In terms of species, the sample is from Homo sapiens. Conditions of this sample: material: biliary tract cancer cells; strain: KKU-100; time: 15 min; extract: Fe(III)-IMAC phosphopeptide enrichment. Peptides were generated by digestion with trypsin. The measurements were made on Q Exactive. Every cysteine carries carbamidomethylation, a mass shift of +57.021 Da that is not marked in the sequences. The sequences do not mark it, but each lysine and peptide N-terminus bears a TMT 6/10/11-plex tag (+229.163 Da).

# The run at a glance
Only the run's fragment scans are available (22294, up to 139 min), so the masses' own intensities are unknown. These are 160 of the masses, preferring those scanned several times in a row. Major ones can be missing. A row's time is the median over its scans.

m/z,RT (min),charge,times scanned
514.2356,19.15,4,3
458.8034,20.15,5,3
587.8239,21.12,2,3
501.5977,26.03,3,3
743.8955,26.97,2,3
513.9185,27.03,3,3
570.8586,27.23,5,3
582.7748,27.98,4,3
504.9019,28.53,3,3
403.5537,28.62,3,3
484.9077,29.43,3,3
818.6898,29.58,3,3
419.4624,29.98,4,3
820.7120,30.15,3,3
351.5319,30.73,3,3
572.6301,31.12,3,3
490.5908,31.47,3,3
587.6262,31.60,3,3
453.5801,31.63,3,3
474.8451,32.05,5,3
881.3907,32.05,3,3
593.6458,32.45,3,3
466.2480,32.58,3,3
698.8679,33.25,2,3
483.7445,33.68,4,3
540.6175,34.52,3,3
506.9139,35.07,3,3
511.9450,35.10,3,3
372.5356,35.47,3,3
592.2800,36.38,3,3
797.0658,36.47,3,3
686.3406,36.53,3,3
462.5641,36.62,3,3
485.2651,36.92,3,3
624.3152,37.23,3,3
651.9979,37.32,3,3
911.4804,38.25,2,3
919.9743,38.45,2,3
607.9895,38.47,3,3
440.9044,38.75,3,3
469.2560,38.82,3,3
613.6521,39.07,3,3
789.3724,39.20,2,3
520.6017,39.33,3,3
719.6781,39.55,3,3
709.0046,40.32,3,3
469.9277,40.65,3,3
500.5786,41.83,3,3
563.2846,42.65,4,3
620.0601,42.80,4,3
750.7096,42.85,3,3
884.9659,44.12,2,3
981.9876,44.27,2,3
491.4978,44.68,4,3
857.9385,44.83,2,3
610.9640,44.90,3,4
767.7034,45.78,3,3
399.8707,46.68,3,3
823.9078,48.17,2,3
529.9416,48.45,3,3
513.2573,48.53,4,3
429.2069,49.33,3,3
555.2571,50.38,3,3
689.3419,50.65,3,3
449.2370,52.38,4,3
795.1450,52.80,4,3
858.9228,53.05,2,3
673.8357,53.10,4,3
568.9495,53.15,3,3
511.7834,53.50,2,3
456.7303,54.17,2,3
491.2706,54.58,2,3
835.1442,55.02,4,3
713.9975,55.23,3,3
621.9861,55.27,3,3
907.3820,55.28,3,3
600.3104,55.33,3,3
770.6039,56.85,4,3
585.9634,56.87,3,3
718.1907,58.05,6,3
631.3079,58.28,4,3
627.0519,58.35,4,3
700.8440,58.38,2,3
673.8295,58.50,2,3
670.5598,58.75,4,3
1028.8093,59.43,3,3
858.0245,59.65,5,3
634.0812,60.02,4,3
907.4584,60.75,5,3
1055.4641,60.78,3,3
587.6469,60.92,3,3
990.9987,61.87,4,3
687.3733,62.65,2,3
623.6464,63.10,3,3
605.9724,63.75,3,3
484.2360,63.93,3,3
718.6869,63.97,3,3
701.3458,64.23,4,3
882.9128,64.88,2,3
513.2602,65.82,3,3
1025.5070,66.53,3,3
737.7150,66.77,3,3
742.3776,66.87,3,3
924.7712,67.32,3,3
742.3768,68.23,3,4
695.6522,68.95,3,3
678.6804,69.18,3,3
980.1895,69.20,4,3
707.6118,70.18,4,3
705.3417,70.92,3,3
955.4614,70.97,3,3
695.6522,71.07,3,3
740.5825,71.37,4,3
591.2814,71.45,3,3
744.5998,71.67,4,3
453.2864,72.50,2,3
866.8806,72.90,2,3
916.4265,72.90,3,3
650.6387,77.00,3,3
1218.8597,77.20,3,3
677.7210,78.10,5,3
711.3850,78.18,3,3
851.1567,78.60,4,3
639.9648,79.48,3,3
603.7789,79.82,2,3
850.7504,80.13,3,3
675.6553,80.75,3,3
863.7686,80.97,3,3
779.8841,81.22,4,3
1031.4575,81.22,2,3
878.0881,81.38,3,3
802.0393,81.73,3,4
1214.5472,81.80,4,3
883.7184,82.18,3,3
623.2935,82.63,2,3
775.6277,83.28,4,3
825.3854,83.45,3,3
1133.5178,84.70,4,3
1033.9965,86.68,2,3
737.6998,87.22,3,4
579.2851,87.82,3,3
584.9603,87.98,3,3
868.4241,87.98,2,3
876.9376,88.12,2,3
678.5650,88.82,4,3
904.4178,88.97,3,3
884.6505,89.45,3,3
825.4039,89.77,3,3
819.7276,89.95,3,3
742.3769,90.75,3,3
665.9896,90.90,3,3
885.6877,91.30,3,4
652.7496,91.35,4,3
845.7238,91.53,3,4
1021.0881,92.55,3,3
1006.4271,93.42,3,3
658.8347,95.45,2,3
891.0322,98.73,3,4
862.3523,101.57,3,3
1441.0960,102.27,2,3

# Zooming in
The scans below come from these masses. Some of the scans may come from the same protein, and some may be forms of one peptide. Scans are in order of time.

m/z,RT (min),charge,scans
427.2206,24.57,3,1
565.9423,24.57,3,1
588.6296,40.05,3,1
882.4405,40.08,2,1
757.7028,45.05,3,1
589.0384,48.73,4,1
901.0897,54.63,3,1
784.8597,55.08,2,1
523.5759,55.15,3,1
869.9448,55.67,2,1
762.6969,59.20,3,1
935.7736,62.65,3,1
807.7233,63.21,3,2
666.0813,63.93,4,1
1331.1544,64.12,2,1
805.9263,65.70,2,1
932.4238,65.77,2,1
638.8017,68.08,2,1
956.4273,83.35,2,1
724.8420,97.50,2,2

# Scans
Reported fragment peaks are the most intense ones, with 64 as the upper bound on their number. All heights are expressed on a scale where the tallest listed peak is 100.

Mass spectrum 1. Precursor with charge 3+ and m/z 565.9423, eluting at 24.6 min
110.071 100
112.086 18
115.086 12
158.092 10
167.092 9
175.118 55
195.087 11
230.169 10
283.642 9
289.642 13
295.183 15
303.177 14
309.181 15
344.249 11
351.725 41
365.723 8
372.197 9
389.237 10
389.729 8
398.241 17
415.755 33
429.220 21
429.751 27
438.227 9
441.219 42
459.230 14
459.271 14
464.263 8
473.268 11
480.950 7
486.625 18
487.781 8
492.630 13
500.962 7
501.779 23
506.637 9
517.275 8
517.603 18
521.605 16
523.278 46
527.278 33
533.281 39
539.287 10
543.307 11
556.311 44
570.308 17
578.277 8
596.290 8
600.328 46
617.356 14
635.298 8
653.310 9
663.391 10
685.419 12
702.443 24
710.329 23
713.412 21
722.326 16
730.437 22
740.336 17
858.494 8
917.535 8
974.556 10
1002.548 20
Peak labels: 110.071 imm. H, 112.086 imm. R-NH3, 158.092 y1-NH3+, 167.092 int. GH-CO, 175.118 y1+, 195.087 int. GH, 230.169 whole tag, 303.177 y2+, 309.181 b4++, 365.723 b5++, 372.197 y3-H3PO4+, 429.751 b6++, 459.230 y4-H3PO4+, 464.263 b7-H2O++, 473.268 b7++, 501.779 b8++, 533.281 parent-H3PO4+++, 543.307 b3-NH3+, 570.308 b9++, 596.290 y5-H3PO4+, 600.328 b4-NH3+, 617.356 b4+, 653.310 y6-H3PO4+, 702.443 a5+, 713.412 b5-NH3+, 730.437 b5+, 740.336 y7-H3PO4+, 858.494 b6+, 974.556 a8+, 1002.548 b8+
Candidates:
1. RSSGLQSGHSS(+79.97)QR	0.90
2. RSSGLQSGHS(+79.97)SQR	0.05
These differ only in where the modification sits.
From: AF4/FMR2 family member 4 (AFF4, Q9UHB7)

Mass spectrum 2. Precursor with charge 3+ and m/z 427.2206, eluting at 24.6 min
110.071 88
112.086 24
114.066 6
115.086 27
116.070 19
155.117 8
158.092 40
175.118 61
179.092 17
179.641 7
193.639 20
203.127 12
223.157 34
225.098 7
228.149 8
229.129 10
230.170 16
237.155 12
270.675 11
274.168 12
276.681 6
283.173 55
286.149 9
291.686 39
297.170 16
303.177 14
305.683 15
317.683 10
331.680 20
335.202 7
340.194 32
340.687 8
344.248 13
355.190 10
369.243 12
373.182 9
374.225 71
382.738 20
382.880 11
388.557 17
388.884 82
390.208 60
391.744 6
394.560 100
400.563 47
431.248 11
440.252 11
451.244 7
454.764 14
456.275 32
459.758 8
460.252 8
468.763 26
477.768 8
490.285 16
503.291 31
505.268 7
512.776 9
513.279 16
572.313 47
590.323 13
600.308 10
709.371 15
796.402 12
Peak labels: 110.071 imm. H, 112.086 imm. R-NH3, 158.092 y1-NH3+, 175.118 y1+, 193.639 b1++, 225.098 int. SH, 228.149 b2-H2O++, 229.129 y2-NH3+, 230.170 whole tag, 237.155 b2++, 286.149 y3-NH3+, 297.170 b3-NH3++, 303.177 y3+, 305.683 b3++, 340.194 b4-H3PO4++, 355.190 y7-H3PO4++, 373.182 y4-NH3+, 390.208 y4+, 394.560 parent-H3PO4+++, 440.252 b6-H3PO4++, 456.275 b2-NH3+, 468.763 b7-H3PO4++, 503.291 y5+, 572.313 y6-H3PO4+, 709.371 y7-H3PO4+, 796.402 y8-H3PO4+
Candidates:
1. RSHS(+79.97)LSGAR	0.99
From: Transmembrane protein 184B (TMEM184B, Q9Y519)

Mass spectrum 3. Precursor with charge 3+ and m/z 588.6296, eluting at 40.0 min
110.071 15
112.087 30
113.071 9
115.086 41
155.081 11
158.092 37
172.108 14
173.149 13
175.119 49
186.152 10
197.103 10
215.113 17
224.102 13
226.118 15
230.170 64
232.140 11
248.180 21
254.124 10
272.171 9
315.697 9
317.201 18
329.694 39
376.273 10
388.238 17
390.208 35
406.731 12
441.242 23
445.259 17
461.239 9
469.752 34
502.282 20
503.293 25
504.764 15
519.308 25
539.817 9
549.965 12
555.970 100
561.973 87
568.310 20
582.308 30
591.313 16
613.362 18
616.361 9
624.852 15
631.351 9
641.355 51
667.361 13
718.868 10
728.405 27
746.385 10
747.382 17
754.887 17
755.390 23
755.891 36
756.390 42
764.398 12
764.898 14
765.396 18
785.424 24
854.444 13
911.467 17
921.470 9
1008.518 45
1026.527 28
Peak labels: 112.087 imm. R-NH3, 155.081 int. PG, 158.092 y1-NH3+, 175.119 y1+, 215.113 y2-NH3+, 226.118 int. PQ, 230.170 whole tag, 232.140 y2+, 317.201 b1+, 329.694 b5++, 388.238 b2+, 390.208 y4+, 406.731 b7++, 441.242 b8-H3PO4++, 445.259 b3+, 469.752 b9-H3PO4++, 502.282 b4+, 503.293 y5+, 504.764 y11-H3PO4++, 555.970 parent-H3PO4+++, 582.308 b11-H3PO4++, 631.351 y6+, 641.355 b5-NH3+, 667.361 b13-H3PO4++, 728.405 y7+, 785.424 y8+, 854.444 y9-H3PO4+, 911.467 y10-H3PO4+, 1008.518 y11-H3PO4+
Candidates:
1. SAGGRPGS(+79.97)GPQLGTGR	0.99
From: PDZ domain-containing protein GIPC1 (GIPC1, O14908)

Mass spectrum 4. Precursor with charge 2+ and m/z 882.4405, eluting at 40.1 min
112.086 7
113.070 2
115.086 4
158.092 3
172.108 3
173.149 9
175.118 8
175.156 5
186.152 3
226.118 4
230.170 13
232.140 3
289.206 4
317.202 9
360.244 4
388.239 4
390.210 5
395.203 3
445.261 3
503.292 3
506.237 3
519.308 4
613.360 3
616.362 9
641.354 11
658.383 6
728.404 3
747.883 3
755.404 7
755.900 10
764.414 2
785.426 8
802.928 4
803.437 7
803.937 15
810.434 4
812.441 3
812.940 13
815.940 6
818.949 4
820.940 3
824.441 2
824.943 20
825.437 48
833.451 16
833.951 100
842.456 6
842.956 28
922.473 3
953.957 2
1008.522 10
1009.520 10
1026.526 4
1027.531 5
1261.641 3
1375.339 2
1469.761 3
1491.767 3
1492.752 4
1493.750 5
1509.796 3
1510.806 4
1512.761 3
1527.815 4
Same neutral mass as scan 3, at another charge and at about the same time. Shared peaks include scan 3's b2+, b3+, y1+, y2+, y4+, y5+, y7+ and y8+.
Peak labels: 112.086 imm. R-NH3, 158.092 y1-NH3+, 175.118 y1+, 230.170 whole tag, 232.140 y2+, 289.206 a1+, 317.202 b1+, 360.244 a2+, 388.239 b2+, 390.210 y4+, 445.261 b3+, 503.292 y5+, 641.354 b5-NH3+, 658.383 b5+, 728.404 y7+, 785.426 y8+, 833.451 parent-H3PO4++, 1008.522 y11-H3PO4+, 1009.520 y11-H3PO4+ isotope
Candidates:
1. SAGGRPGS(+79.97)GPQLGTGR	0.99
From: PDZ domain-containing protein GIPC1 (GIPC1, O14908)

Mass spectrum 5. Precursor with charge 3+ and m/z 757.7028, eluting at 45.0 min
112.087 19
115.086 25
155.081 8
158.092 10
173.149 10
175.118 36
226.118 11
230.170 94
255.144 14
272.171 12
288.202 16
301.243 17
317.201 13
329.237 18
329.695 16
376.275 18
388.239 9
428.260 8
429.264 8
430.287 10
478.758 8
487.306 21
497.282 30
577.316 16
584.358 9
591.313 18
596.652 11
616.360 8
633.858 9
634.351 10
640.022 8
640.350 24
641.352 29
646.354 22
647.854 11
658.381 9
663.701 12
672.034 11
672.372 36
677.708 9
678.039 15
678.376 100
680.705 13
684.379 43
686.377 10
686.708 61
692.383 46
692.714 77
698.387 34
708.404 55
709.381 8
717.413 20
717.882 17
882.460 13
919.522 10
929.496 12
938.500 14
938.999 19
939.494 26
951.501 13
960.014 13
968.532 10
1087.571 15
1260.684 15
Compared with scan 3, the neutral mass is about 507.22 Da heavier. The peaks in common include that scan's b1+, b2+, b5++ and y1+.
Peak labels: 112.087 imm. R-NH3, 158.092 y1-NH3+, 175.118 y1+, 230.170 whole tag, 288.202 y2+, 317.201 b1+, 329.695 b5++, 388.239 b2+, 428.260 y4-H3PO4+, 478.758 b9++, 584.358 y5-H3PO4+, 591.313 b11++, 641.352 b5-NH3+, 647.854 b12++, 658.381 b5+, 717.882 b14-H3PO4++, 882.460 b8-NH3+, 938.500 b9-H2O+
Candidates:
1. SAGGRPGSGPQLGT(+79.97)GRGT(+79.97)LR	0.99
From: PDZ domain-containing protein GIPC1 (GIPC1, O14908)

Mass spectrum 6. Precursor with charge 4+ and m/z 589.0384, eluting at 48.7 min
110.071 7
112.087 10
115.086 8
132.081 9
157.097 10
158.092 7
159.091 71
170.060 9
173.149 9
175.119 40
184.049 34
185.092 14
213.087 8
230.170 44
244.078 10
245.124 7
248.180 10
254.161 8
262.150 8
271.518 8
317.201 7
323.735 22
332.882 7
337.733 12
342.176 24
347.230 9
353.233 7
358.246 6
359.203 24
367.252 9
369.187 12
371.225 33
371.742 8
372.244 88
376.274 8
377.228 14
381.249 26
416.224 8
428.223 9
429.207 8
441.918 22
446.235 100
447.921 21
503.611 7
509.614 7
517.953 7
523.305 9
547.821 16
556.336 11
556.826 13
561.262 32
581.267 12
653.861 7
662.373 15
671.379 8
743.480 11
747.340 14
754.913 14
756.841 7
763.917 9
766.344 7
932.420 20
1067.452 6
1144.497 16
Peak labels: 112.087 imm. R-NH3, 157.097 int. SP-CO, 158.092 y1-NH3+, 159.091 imm. W, 175.119 y1+, 185.092 int. SP, 213.087 int. DP, 230.170 whole tag, 245.124 y2-NH3+, 254.161 int. PR, 262.150 y2+, 317.201 b1+, 337.733 b2++, 342.176 y3-NH3+, 359.203 y3+, 369.187 int. PRD, 372.244 b3-H3PO4++, 428.223 y4-H2O+, 429.207 y4-NH3+, 446.235 y4+, 556.336 b6-H3PO4++, 561.262 y5+, 581.267 int. PRDPD, 662.373 b8-H3PO4++, 743.480 b3-H3PO4+, 747.340 y6+, 754.913 b10-H3PO4++, 756.841 y13++, 932.420 y8+, 1144.497 y10+
Candidates:
1. SKS(+79.97)PRDPDANWDSPSR	0.99
From: AF4/FMR2 family member 4 (AFF4, Q9UHB7)

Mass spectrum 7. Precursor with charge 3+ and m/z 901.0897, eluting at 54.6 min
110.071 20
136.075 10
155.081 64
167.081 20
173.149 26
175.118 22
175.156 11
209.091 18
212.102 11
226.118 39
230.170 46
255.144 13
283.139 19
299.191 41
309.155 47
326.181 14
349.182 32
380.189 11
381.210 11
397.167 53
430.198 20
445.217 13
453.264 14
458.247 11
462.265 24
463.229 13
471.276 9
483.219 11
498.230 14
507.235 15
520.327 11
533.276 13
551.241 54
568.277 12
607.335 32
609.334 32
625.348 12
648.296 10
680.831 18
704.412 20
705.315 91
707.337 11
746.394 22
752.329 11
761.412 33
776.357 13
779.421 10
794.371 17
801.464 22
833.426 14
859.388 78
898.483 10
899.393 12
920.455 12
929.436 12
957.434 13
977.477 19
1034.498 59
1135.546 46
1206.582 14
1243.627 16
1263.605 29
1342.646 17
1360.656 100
Peak labels: 110.071 imm. H, 155.081 int. PG, 175.118 y1+, 212.102 int. GPG, 226.118 int. PGA, 230.170 whole tag, 283.139 int. GPGA, 309.155 int. PGPG, 349.182 y3+, 380.189 int. PGPGA, 397.167 b1+, 453.264 b3-H3PO4+, 462.265 y4+, 463.229 int. PGPGPG, 483.219 int. PGAGAE, 551.241 b3+, 568.277 y11++, 607.335 b5-H3PO4+, 609.334 y5+, 648.296 b4+, 680.831 y14++, 705.315 b5+, 746.394 y6+, 761.412 b7-H3PO4+, 833.426 y7+, 859.388 b7+, 920.455 y8+, 977.477 y9+, 1034.498 y10+, 1135.546 y11+, 1206.582 y12+, 1243.627 b13-H3PO4+, 1263.605 y13+, 1342.646 y14-H2O+, 1360.656 y14+
Candidates:
1. S(+79.97)PGPGPGPGAGAEPGATGGSSHFISSR	0.99
From: ATPase family AAA domain-containing protein 2B (ATAD2B, Q9ULI0)

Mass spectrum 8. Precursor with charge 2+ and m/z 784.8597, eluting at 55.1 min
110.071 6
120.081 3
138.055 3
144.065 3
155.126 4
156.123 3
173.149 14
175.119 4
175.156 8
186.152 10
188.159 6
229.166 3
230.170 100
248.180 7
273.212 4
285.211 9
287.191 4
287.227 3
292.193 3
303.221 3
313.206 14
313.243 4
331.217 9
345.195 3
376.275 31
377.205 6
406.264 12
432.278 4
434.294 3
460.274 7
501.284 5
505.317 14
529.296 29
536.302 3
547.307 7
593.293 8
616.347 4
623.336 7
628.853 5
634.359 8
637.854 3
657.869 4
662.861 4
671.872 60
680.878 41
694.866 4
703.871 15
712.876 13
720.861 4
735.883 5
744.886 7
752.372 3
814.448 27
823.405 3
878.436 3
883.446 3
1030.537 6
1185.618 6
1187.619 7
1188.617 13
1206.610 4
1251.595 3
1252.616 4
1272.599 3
Peak labels: 120.081 imm. F, 230.170 whole tag, 376.275 y1+, 377.205 b1+, 460.274 b2-CH4SO+, 505.317 y2+, 593.293 b3-H3PO4+, 616.347 y3-H2O+, 634.359 y3+, 814.448 y5-CH4SO+
Candidates:
1. M(+15.99)FS(+79.97)PM(+15.99)EEK	0.90
From: AF4/FMR2 family member 4 (AFF4, Q9UHB7)

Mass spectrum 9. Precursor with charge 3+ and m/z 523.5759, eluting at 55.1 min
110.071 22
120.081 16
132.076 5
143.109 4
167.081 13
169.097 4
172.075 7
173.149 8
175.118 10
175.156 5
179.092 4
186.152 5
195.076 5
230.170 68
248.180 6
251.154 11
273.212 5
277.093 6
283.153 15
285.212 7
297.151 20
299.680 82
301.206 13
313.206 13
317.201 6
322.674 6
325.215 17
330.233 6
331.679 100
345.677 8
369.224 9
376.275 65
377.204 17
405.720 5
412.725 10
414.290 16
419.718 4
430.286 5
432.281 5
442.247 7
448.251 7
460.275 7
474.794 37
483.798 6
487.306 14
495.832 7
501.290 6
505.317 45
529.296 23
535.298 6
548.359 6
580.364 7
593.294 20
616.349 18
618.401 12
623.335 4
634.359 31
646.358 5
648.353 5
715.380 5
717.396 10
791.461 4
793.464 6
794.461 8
The same neutral mass as scan 8, at another charge and at about the same time. The peaks in common include that scan's b1+, y1+, y2+ and y3+.
Peak labels: 120.081 imm. F, 230.170 whole tag, 376.275 y1+, 377.204 b1+, 460.275 b2-CH4SO+, 487.306 y2-H2O+, 505.317 y2+, 593.294 b3-H3PO4+, 616.349 y3-H2O+, 634.359 y3+, 717.396 y4-CH4SO+
Candidates:
1. M(+15.99)FS(+79.97)PM(+15.99)EEK	0.99
From: AF4/FMR2 family member 4 (AFF4, Q9UHB7)

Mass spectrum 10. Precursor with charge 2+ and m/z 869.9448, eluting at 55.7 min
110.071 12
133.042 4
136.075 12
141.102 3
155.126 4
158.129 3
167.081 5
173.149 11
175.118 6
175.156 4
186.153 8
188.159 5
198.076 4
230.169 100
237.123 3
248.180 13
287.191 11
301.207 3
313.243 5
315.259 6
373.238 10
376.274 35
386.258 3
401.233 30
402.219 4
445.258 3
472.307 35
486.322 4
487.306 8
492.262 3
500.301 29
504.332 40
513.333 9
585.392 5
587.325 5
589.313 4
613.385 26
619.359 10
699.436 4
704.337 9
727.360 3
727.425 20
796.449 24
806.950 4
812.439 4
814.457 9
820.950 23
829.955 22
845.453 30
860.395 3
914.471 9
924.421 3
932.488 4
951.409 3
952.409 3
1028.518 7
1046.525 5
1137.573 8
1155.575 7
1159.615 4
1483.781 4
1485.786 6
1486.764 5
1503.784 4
Peak labels: 230.169 whole tag, 287.191 b1+, 373.238 a2+, 376.274 y1+, 401.233 b2+, 472.307 a3+, 486.322 y2-H2O+, 487.306 y2-NH3+, 500.301 b3+, 504.332 y2+, 585.392 a4+, 613.385 b4+, 619.359 y3+, 699.436 a5+, 727.425 b5+, 796.449 b6-H3PO4+, 820.950 parent-H3PO4++, 845.453 y5+, 914.471 y6-H3PO4+, 1028.518 y7-H3PO4+, 1137.573 b9-H3PO4+
Candidates:
1. GNVLNS(+79.97)PEDQK	0.99
From: Fanconi anemia group M protein (FANCM, Q8IYD8)

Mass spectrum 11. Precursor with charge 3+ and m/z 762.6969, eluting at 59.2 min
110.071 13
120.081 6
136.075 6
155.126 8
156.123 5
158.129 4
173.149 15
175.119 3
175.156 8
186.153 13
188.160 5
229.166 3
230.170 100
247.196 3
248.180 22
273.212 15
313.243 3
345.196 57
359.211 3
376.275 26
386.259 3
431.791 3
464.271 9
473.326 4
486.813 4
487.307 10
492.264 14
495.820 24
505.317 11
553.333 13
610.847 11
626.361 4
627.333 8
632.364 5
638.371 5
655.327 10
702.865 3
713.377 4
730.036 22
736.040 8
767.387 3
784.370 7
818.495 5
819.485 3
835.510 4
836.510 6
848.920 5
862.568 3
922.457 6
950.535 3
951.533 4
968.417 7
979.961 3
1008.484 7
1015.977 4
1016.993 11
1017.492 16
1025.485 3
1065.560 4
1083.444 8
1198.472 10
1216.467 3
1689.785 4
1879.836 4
Peak labels: 120.081 imm. F, 136.075 imm. Y, 230.170 whole tag, 345.196 b1+, 376.275 y1+, 431.791 y3++, 464.271 a2+, 486.813 y4-H2O++, 487.307 y2-H2O+, 492.264 b2+, 495.820 y4++, 505.317 y2+, 553.333 y5++, 610.847 y6++, 702.865 y8-H2O++, 730.036 parent-H3PO4+++, 767.387 y9-H2O++, 862.568 y3+
Candidates:
1. N(+0.98)FY(+79.97)ESDDDQKEK	0.80
2. something unlisted	0.20
From: AP-3 complex subunit beta-1 (AP3B1, O00203), if the peptide is right

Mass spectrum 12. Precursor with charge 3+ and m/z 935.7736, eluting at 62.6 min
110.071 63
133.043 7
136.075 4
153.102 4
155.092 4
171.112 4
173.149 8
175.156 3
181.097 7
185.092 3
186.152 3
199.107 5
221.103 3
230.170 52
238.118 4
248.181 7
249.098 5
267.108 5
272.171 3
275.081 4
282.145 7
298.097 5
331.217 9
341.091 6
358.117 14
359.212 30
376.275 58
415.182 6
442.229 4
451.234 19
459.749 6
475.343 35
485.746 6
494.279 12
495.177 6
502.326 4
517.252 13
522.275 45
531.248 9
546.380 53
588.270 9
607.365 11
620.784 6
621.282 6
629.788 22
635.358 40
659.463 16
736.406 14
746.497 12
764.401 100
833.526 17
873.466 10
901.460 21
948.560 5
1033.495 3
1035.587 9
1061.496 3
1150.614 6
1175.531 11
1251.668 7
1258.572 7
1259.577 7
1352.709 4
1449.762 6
Peak labels: 110.071 imm. H, 133.043 imm. C(cam), 136.075 imm. Y, 171.112 int. AV, 181.097 int. PT-H2O, 199.107 int. PT, 230.170 whole tag, 249.098 int. EH-H2O, 267.108 int. EH, 275.081 int. CN, 298.097 int. HC, 331.217 a1+, 359.212 b1+, 376.275 y1+, 415.182 int. PTTD, 442.229 b5-H2O++, 451.234 b5++, 475.343 y2+, 494.279 a2+, 522.275 b2+, 531.248 b6++, 546.380 y3+, 588.270 b7++, 607.365 a3+, 629.788 b8-H3PO4++, 635.358 b3+, 659.463 y4+, 736.406 a4+, 746.497 y5+, 764.401 b4+, 833.526 y6+, 873.466 a5+, 901.460 b5+, 948.560 y7+, 1033.495 a6+, 1035.587 y8+, 1061.496 b6+, 1150.614 y9+, 1175.531 b7+, 1251.668 y10+, 1258.572 b8-H3PO4+, 1259.577 b8-H3PO4+ isotope, 1352.709 y11+, 1449.762 y12+
Candidates:
1. EYIEHCNT(+79.97)PTTDSDSSIAVK	0.99
From: Protein kintoun (DNAAF2, Q9NVR5)

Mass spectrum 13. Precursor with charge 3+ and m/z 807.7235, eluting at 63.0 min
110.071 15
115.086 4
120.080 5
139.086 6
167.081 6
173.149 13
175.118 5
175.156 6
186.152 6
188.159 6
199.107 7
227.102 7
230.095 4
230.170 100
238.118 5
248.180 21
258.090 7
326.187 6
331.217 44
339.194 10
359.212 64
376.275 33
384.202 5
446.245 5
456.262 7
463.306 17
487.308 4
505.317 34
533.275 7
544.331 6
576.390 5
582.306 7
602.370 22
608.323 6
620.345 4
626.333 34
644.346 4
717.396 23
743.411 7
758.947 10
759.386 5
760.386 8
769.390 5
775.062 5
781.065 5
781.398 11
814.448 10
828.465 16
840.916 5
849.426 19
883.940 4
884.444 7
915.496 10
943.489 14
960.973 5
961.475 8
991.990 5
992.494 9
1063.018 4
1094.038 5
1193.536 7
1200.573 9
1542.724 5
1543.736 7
Peak labels: 120.080 imm. F, 230.170 whole tag, 331.217 a1+, 359.212 b1+, 376.275 y1+, 456.262 b2+, 487.308 y2-H2O+, 505.317 y2+, 620.345 y3+, 626.333 b4-H3PO4+, 717.396 y4+, 775.062 parent-H3PO4+++, 840.916 y12-NH3++, 849.426 y12++, 883.940 y13-H3PO4++, 884.444 y13-H3PO4++ isotope, 943.489 y6+, 1200.573 y8+
Candidates:
1. EPTS(+79.97)PPFRPCPEPDEK	0.95
From: Semaphorin-4C (SEMA4C, Q9C0C4)

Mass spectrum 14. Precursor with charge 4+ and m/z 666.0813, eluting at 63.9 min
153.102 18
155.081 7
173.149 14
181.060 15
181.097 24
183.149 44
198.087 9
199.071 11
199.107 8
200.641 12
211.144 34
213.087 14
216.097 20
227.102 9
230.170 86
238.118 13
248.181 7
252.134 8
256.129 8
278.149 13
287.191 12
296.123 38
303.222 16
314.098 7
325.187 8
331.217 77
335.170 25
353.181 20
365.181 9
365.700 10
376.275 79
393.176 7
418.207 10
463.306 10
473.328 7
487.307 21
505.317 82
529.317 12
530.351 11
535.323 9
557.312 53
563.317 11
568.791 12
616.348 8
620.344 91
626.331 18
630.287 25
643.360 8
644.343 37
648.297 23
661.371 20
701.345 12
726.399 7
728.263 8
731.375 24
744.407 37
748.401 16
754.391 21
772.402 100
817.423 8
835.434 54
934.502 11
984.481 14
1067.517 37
Peak labels: 155.081 int. PG, 181.097 int. TP-H2O, 183.149 int. PL-CO, 198.087 int. SQ-H2O, 199.107 int. TP, 211.144 int. PL, 213.087 int. PD, 216.097 int. SQ, 227.102 int. PE, 230.170 whole tag, 238.118 int. PGT-H2O, 252.134 int. PPG, 256.129 int. PGT, 303.222 a1+, 331.217 b1+, 353.181 int. PPGT, 365.700 y4-H2O++, 376.275 y1+, 487.307 y2-H2O+, 505.317 y2+, 529.317 a3+, 557.312 b3+, 563.317 int. PPGTPL, 616.348 a4+, 620.344 y3+, 626.331 b4-H2O+, 644.343 b4+, 731.375 y4-NH3+, 744.407 a5+, 748.401 y4+, 754.391 b5-H2O+, 772.402 b5+, 817.423 y5-H2O+, 835.434 y5+, 934.502 y6+, 984.481 b7+, 1067.517 b8-H3PO4+
Candidates:
1. TPESQPDT(+79.97)PPGTPLVSQDEK	0.80
2. TPESQPDTPPGT(+79.97)PLVSQDEK	0.20
These differ only in where the modification sits.
From: Bifunctional polynucleotide phosphatase/kinase (PNKP, Q96T60)

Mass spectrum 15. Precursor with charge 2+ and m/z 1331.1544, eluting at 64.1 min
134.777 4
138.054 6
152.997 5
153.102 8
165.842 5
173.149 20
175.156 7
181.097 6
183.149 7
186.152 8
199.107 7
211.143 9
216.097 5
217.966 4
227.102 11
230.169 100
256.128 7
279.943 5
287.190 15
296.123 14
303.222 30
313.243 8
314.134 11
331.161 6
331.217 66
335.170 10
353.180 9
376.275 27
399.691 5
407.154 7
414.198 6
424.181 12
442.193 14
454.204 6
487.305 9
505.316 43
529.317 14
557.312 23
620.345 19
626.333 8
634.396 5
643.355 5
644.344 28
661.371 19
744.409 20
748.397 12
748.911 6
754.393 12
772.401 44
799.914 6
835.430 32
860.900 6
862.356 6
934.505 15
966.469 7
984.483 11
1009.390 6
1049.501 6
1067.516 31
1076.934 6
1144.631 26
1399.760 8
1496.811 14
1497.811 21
Peak labels: 181.097 int. TP-H2O, 183.149 int. PL-CO, 199.107 int. TP, 211.143 int. PL, 216.097 int. SQ, 227.102 int. PE, 230.169 whole tag, 256.128 int. PGT, 296.123 int. PES-H2O, 303.222 a1+, 314.134 int. PES, 331.217 b1+, 353.180 int. PPGT, 376.275 y1+, 442.193 int. PESQ, 487.305 y2-H2O+, 505.316 y2+, 529.317 a3+, 557.312 b3+, 620.345 y3+, 626.333 b4-H2O+, 644.344 b4+, 744.409 a5+, 748.397 y4+, 748.911 y12++, 754.393 b5-H2O+, 772.401 b5+, 835.430 y5+, 934.505 y6+, 966.469 b7-H2O+, 984.483 b7+, 1067.516 b8-H3PO4+, 1144.631 y8+, 1399.760 y11+, 1496.811 y12+, 1497.811 y12+ isotope
Candidates:
1. TPESQPDT(+79.97)PPGTPLVSQDEK	0.99
From: Bifunctional polynucleotide phosphatase/kinase (PNKP, Q96T60)

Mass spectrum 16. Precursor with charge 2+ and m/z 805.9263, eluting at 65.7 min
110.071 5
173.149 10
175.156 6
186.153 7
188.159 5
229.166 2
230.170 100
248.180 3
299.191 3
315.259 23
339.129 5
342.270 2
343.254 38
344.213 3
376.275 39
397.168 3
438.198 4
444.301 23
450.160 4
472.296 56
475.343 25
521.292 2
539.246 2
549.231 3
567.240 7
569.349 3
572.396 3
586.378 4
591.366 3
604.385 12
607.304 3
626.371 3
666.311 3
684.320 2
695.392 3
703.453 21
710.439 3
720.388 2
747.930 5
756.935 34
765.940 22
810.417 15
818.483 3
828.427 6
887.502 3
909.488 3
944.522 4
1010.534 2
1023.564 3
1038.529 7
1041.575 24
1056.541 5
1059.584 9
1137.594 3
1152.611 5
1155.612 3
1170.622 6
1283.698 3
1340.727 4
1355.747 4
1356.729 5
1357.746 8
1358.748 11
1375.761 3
Peak labels: 230.170 whole tag, 315.259 a1+, 343.254 b1+, 376.275 y1+, 444.301 a2+, 472.296 b2+, 475.343 y2+, 521.292 y8-H3PO4++, 569.349 b3+, 586.378 y3-H2O+, 604.385 y3+, 626.371 b4+, 695.392 b5-H3PO4+, 703.453 y4+, 756.935 parent-H3PO4++, 810.417 b6-H3PO4+, 818.483 y5+, 887.502 y6-H3PO4+, 909.488 b7-H3PO4+, 944.522 y7-H3PO4+, 1038.529 b8-H3PO4+, 1041.575 y8-H3PO4+, 1137.594 b9-H3PO4+, 1170.622 y9-H3PO4+
Candidates:
1. LEPGS(+79.97)DVEVK	0.99
From: ATPase family AAA domain-containing protein 2B (ATAD2B, Q9ULI0)

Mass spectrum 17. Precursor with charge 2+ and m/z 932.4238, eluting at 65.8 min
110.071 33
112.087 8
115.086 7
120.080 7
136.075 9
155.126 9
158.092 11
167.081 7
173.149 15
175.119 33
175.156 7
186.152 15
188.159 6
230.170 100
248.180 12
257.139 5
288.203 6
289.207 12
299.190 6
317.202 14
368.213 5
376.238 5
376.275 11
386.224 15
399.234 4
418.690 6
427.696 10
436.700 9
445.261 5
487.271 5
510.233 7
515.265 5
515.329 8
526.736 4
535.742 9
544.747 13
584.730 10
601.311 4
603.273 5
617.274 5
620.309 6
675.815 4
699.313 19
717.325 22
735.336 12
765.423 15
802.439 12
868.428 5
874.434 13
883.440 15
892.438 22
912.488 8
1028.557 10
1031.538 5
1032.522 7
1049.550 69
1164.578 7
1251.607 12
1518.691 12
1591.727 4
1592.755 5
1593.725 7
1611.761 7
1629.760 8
Peak labels: 110.071 imm. H, 112.087 imm. R-NH3, 120.080 imm. F, 136.075 imm. Y, 158.092 y1-NH3+, 175.119 y1+, 230.170 whole tag, 288.203 y2+, 289.207 a1+, 317.202 b1+, 386.224 b2-H3PO4+, 399.234 y3-NH3+, 427.696 b6-H3PO4++, 515.265 b3-H3PO4+, 515.329 y4+, 544.747 b8-H3PO4++, 584.730 b8-H2O++, 675.815 b10-H3PO4++, 717.325 b5-H3PO4+, 765.423 y6+, 883.440 parent-H3PO4++, 912.488 y7+, 1031.538 y8-H2O+, 1032.522 y8-NH3+, 1049.550 y8+, 1164.578 y9+, 1251.607 y10+
Candidates:
1. SS(+79.97)ESDHFSYVQLR	0.85
2. S(+79.97)SESDHFSYVQLR	0.10
These differ only in where the modification sits.
From: Calmin (CLMN, Q96JQ2)

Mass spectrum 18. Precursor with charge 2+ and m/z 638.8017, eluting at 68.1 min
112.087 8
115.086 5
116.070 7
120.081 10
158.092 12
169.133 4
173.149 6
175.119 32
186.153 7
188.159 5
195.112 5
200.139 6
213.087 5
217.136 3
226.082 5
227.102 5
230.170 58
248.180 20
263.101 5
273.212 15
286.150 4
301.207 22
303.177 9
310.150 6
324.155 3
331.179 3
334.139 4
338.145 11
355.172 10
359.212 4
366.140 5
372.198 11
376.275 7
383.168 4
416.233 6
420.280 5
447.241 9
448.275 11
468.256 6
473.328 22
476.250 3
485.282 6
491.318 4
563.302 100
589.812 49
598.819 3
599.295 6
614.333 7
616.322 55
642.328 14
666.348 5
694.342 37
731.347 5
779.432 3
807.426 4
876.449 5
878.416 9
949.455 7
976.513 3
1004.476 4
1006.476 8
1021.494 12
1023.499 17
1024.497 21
Peak labels: 112.087 imm. R-NH3, 120.081 imm. F, 158.092 y1-NH3+, 175.119 y1+, 230.170 whole tag, 263.101 int. FD, 273.212 a1+, 286.150 y2-NH3+, 301.207 b1+, 303.177 y2+, 372.198 y3-H3PO4+, 420.280 a2+, 448.275 b2+, 485.282 y4-H3PO4+, 563.302 b3+, 589.812 parent-H3PO4++, 616.322 y5-H3PO4+, 666.348 a4+, 694.342 b4+, 731.347 y6-H3PO4+, 779.432 a5+, 807.426 b5+, 876.449 b6-H3PO4+, 878.416 y7-H3PO4+
Candidates:
1. AFDMIS(+79.97)QR	0.99
From: PDZ domain-containing protein GIPC1 (GIPC1, O14908)

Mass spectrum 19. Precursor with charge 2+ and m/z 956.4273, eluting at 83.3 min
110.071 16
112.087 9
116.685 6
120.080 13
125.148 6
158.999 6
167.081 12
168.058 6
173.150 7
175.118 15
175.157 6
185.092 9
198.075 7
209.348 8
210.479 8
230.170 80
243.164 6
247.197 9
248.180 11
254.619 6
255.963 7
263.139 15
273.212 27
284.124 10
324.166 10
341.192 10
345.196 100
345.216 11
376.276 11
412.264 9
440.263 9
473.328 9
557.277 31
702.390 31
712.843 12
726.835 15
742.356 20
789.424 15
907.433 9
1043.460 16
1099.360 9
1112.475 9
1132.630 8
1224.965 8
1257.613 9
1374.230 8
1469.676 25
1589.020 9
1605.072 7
Peak labels: 112.087 imm. R-NH3, 120.080 imm. F, 167.081 int. PS-H2O, 185.092 int. PS, 230.170 whole tag, 263.139 y2+, 284.124 int. PDA, 341.192 int. PSR, 345.196 b1+, 440.263 int. PSRV, 557.277 b3+, 702.390 y6+, 726.835 b11-H3PO4++, 742.356 b5+, 907.433 parent-H3PO4++, 1043.460 b7+, 1112.475 b8-H3PO4+, 1469.676 y13-H3PO4+
Candidates:
1. DPDANWDS(+79.97)PSRVPF	0.99
From: AF4/FMR2 family member 4 (AFF4, Q9UHB7)

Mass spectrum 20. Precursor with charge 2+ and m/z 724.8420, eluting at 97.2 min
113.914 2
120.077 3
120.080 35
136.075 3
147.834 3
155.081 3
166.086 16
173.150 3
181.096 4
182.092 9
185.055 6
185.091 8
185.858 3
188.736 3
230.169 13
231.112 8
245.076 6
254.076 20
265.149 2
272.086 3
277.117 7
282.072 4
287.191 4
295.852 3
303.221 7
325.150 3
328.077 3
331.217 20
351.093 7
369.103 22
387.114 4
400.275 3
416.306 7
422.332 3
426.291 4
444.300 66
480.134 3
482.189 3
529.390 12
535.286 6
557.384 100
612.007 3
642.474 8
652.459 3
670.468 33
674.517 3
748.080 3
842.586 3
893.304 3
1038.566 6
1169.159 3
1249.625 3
Peak labels: 120.080 imm. F, 166.086 y1+, 230.169 whole tag, 245.076 int. DE, 277.117 y2-H2O+, 303.221 a1+, 331.217 b1+, 416.306 a2+, 426.291 b2-H2O+, 444.300 b2+, 529.390 a3+, 557.384 b3+, 642.474 a4+, 652.459 b4-H2O+, 670.468 b4+
Candidates:
1. TLLLSS(+79.97)DDEF	0.60
2. TLLLS(+79.97)SDDEF	0.35
These differ only in where the modification sits.
From: Transmembrane protein 184B (TMEM184B, Q9Y519)

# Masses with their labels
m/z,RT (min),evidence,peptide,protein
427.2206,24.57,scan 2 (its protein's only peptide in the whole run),RSHS(+79.97)LSGAR,TMEM184B (rests on one peptide)
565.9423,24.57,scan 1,RSSGLQSGHSS(+79.97)QR (site uncertain),AFF4
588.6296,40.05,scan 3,SAGGRPGS(+79.97)GPQLGTGR,GIPC1
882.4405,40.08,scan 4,SAGGRPGS(+79.97)GPQLGTGR,GIPC1
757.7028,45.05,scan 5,SAGGRPGSGPQLGT(+79.97)GRGT(+79.97)LR,GIPC1
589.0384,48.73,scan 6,SKS(+79.97)PRDPDANWDSPSR,AFF4
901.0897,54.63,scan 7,S(+79.97)PGPGPGPGAGAEPGATGGSSHFISSR,ATAD2B
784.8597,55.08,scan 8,M(+15.99)FS(+79.97)PM(+15.99)EEK,AFF4
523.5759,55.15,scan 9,M(+15.99)FS(+79.97)PM(+15.99)EEK,AFF4
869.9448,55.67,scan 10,GNVLNS(+79.97)PEDQK,FANCM
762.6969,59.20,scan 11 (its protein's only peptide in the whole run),N(+0.98)FY(+79.97)ESDDDQKEK (uncertain),"AP3B1, if the peptide is right (rests on one peptide)"
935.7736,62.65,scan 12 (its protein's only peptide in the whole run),EYIEHCNT(+79.97)PTTDSDSSIAVK,DNAAF2 (rests on one peptide)
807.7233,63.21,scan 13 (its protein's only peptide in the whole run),EPTS(+79.97)PPFRPCPEPDEK,SEMA4C (rests on one peptide)
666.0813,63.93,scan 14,TPESQPDT(+79.97)PPGTPLVSQDEK (site uncertain),PNKP
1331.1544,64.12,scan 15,TPESQPDT(+79.97)PPGTPLVSQDEK,PNKP
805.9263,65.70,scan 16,LEPGS(+79.97)DVEVK,ATAD2B
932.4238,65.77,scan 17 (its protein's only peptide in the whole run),SS(+79.97)ESDHFSYVQLR (site uncertain),CLMN (rests on one peptide)
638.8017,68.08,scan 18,AFDMIS(+79.97)QR,GIPC1
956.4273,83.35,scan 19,DPDANWDS(+79.97)PSRVPF,AFF4
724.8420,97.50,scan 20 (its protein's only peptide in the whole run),TLLLSS(+79.97)DDEF (site uncertain),TMEM184B (rests on one peptide)

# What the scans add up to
- Scans 1, 6, 8, 9 and 19: 4 peptides of AF4/FMR2 family member 4 (AFF4, Q9UHB7). These scans cover residues 123-135, 210-228 and 692-699 of its 1163 residues.
- Scans 2 and 20: 2 peptides of Transmembrane protein 184B (TMEM184B, Q9Y519). These scans cover residues 385-393 and 398-407 of its 407 residues.
- Scans 3, 4, 5 and 18: 3 peptides of PDZ domain-containing protein GIPC1 (GIPC1, O14908). These scans cover residues 217-244 of its 333 residues.
- Scans 7 and 16: 2 peptides of ATPase family AAA domain-containing protein 2B (ATAD2B, Q9ULI0). These scans cover residues 16-42 and 1343-1352 of its 1458 residues.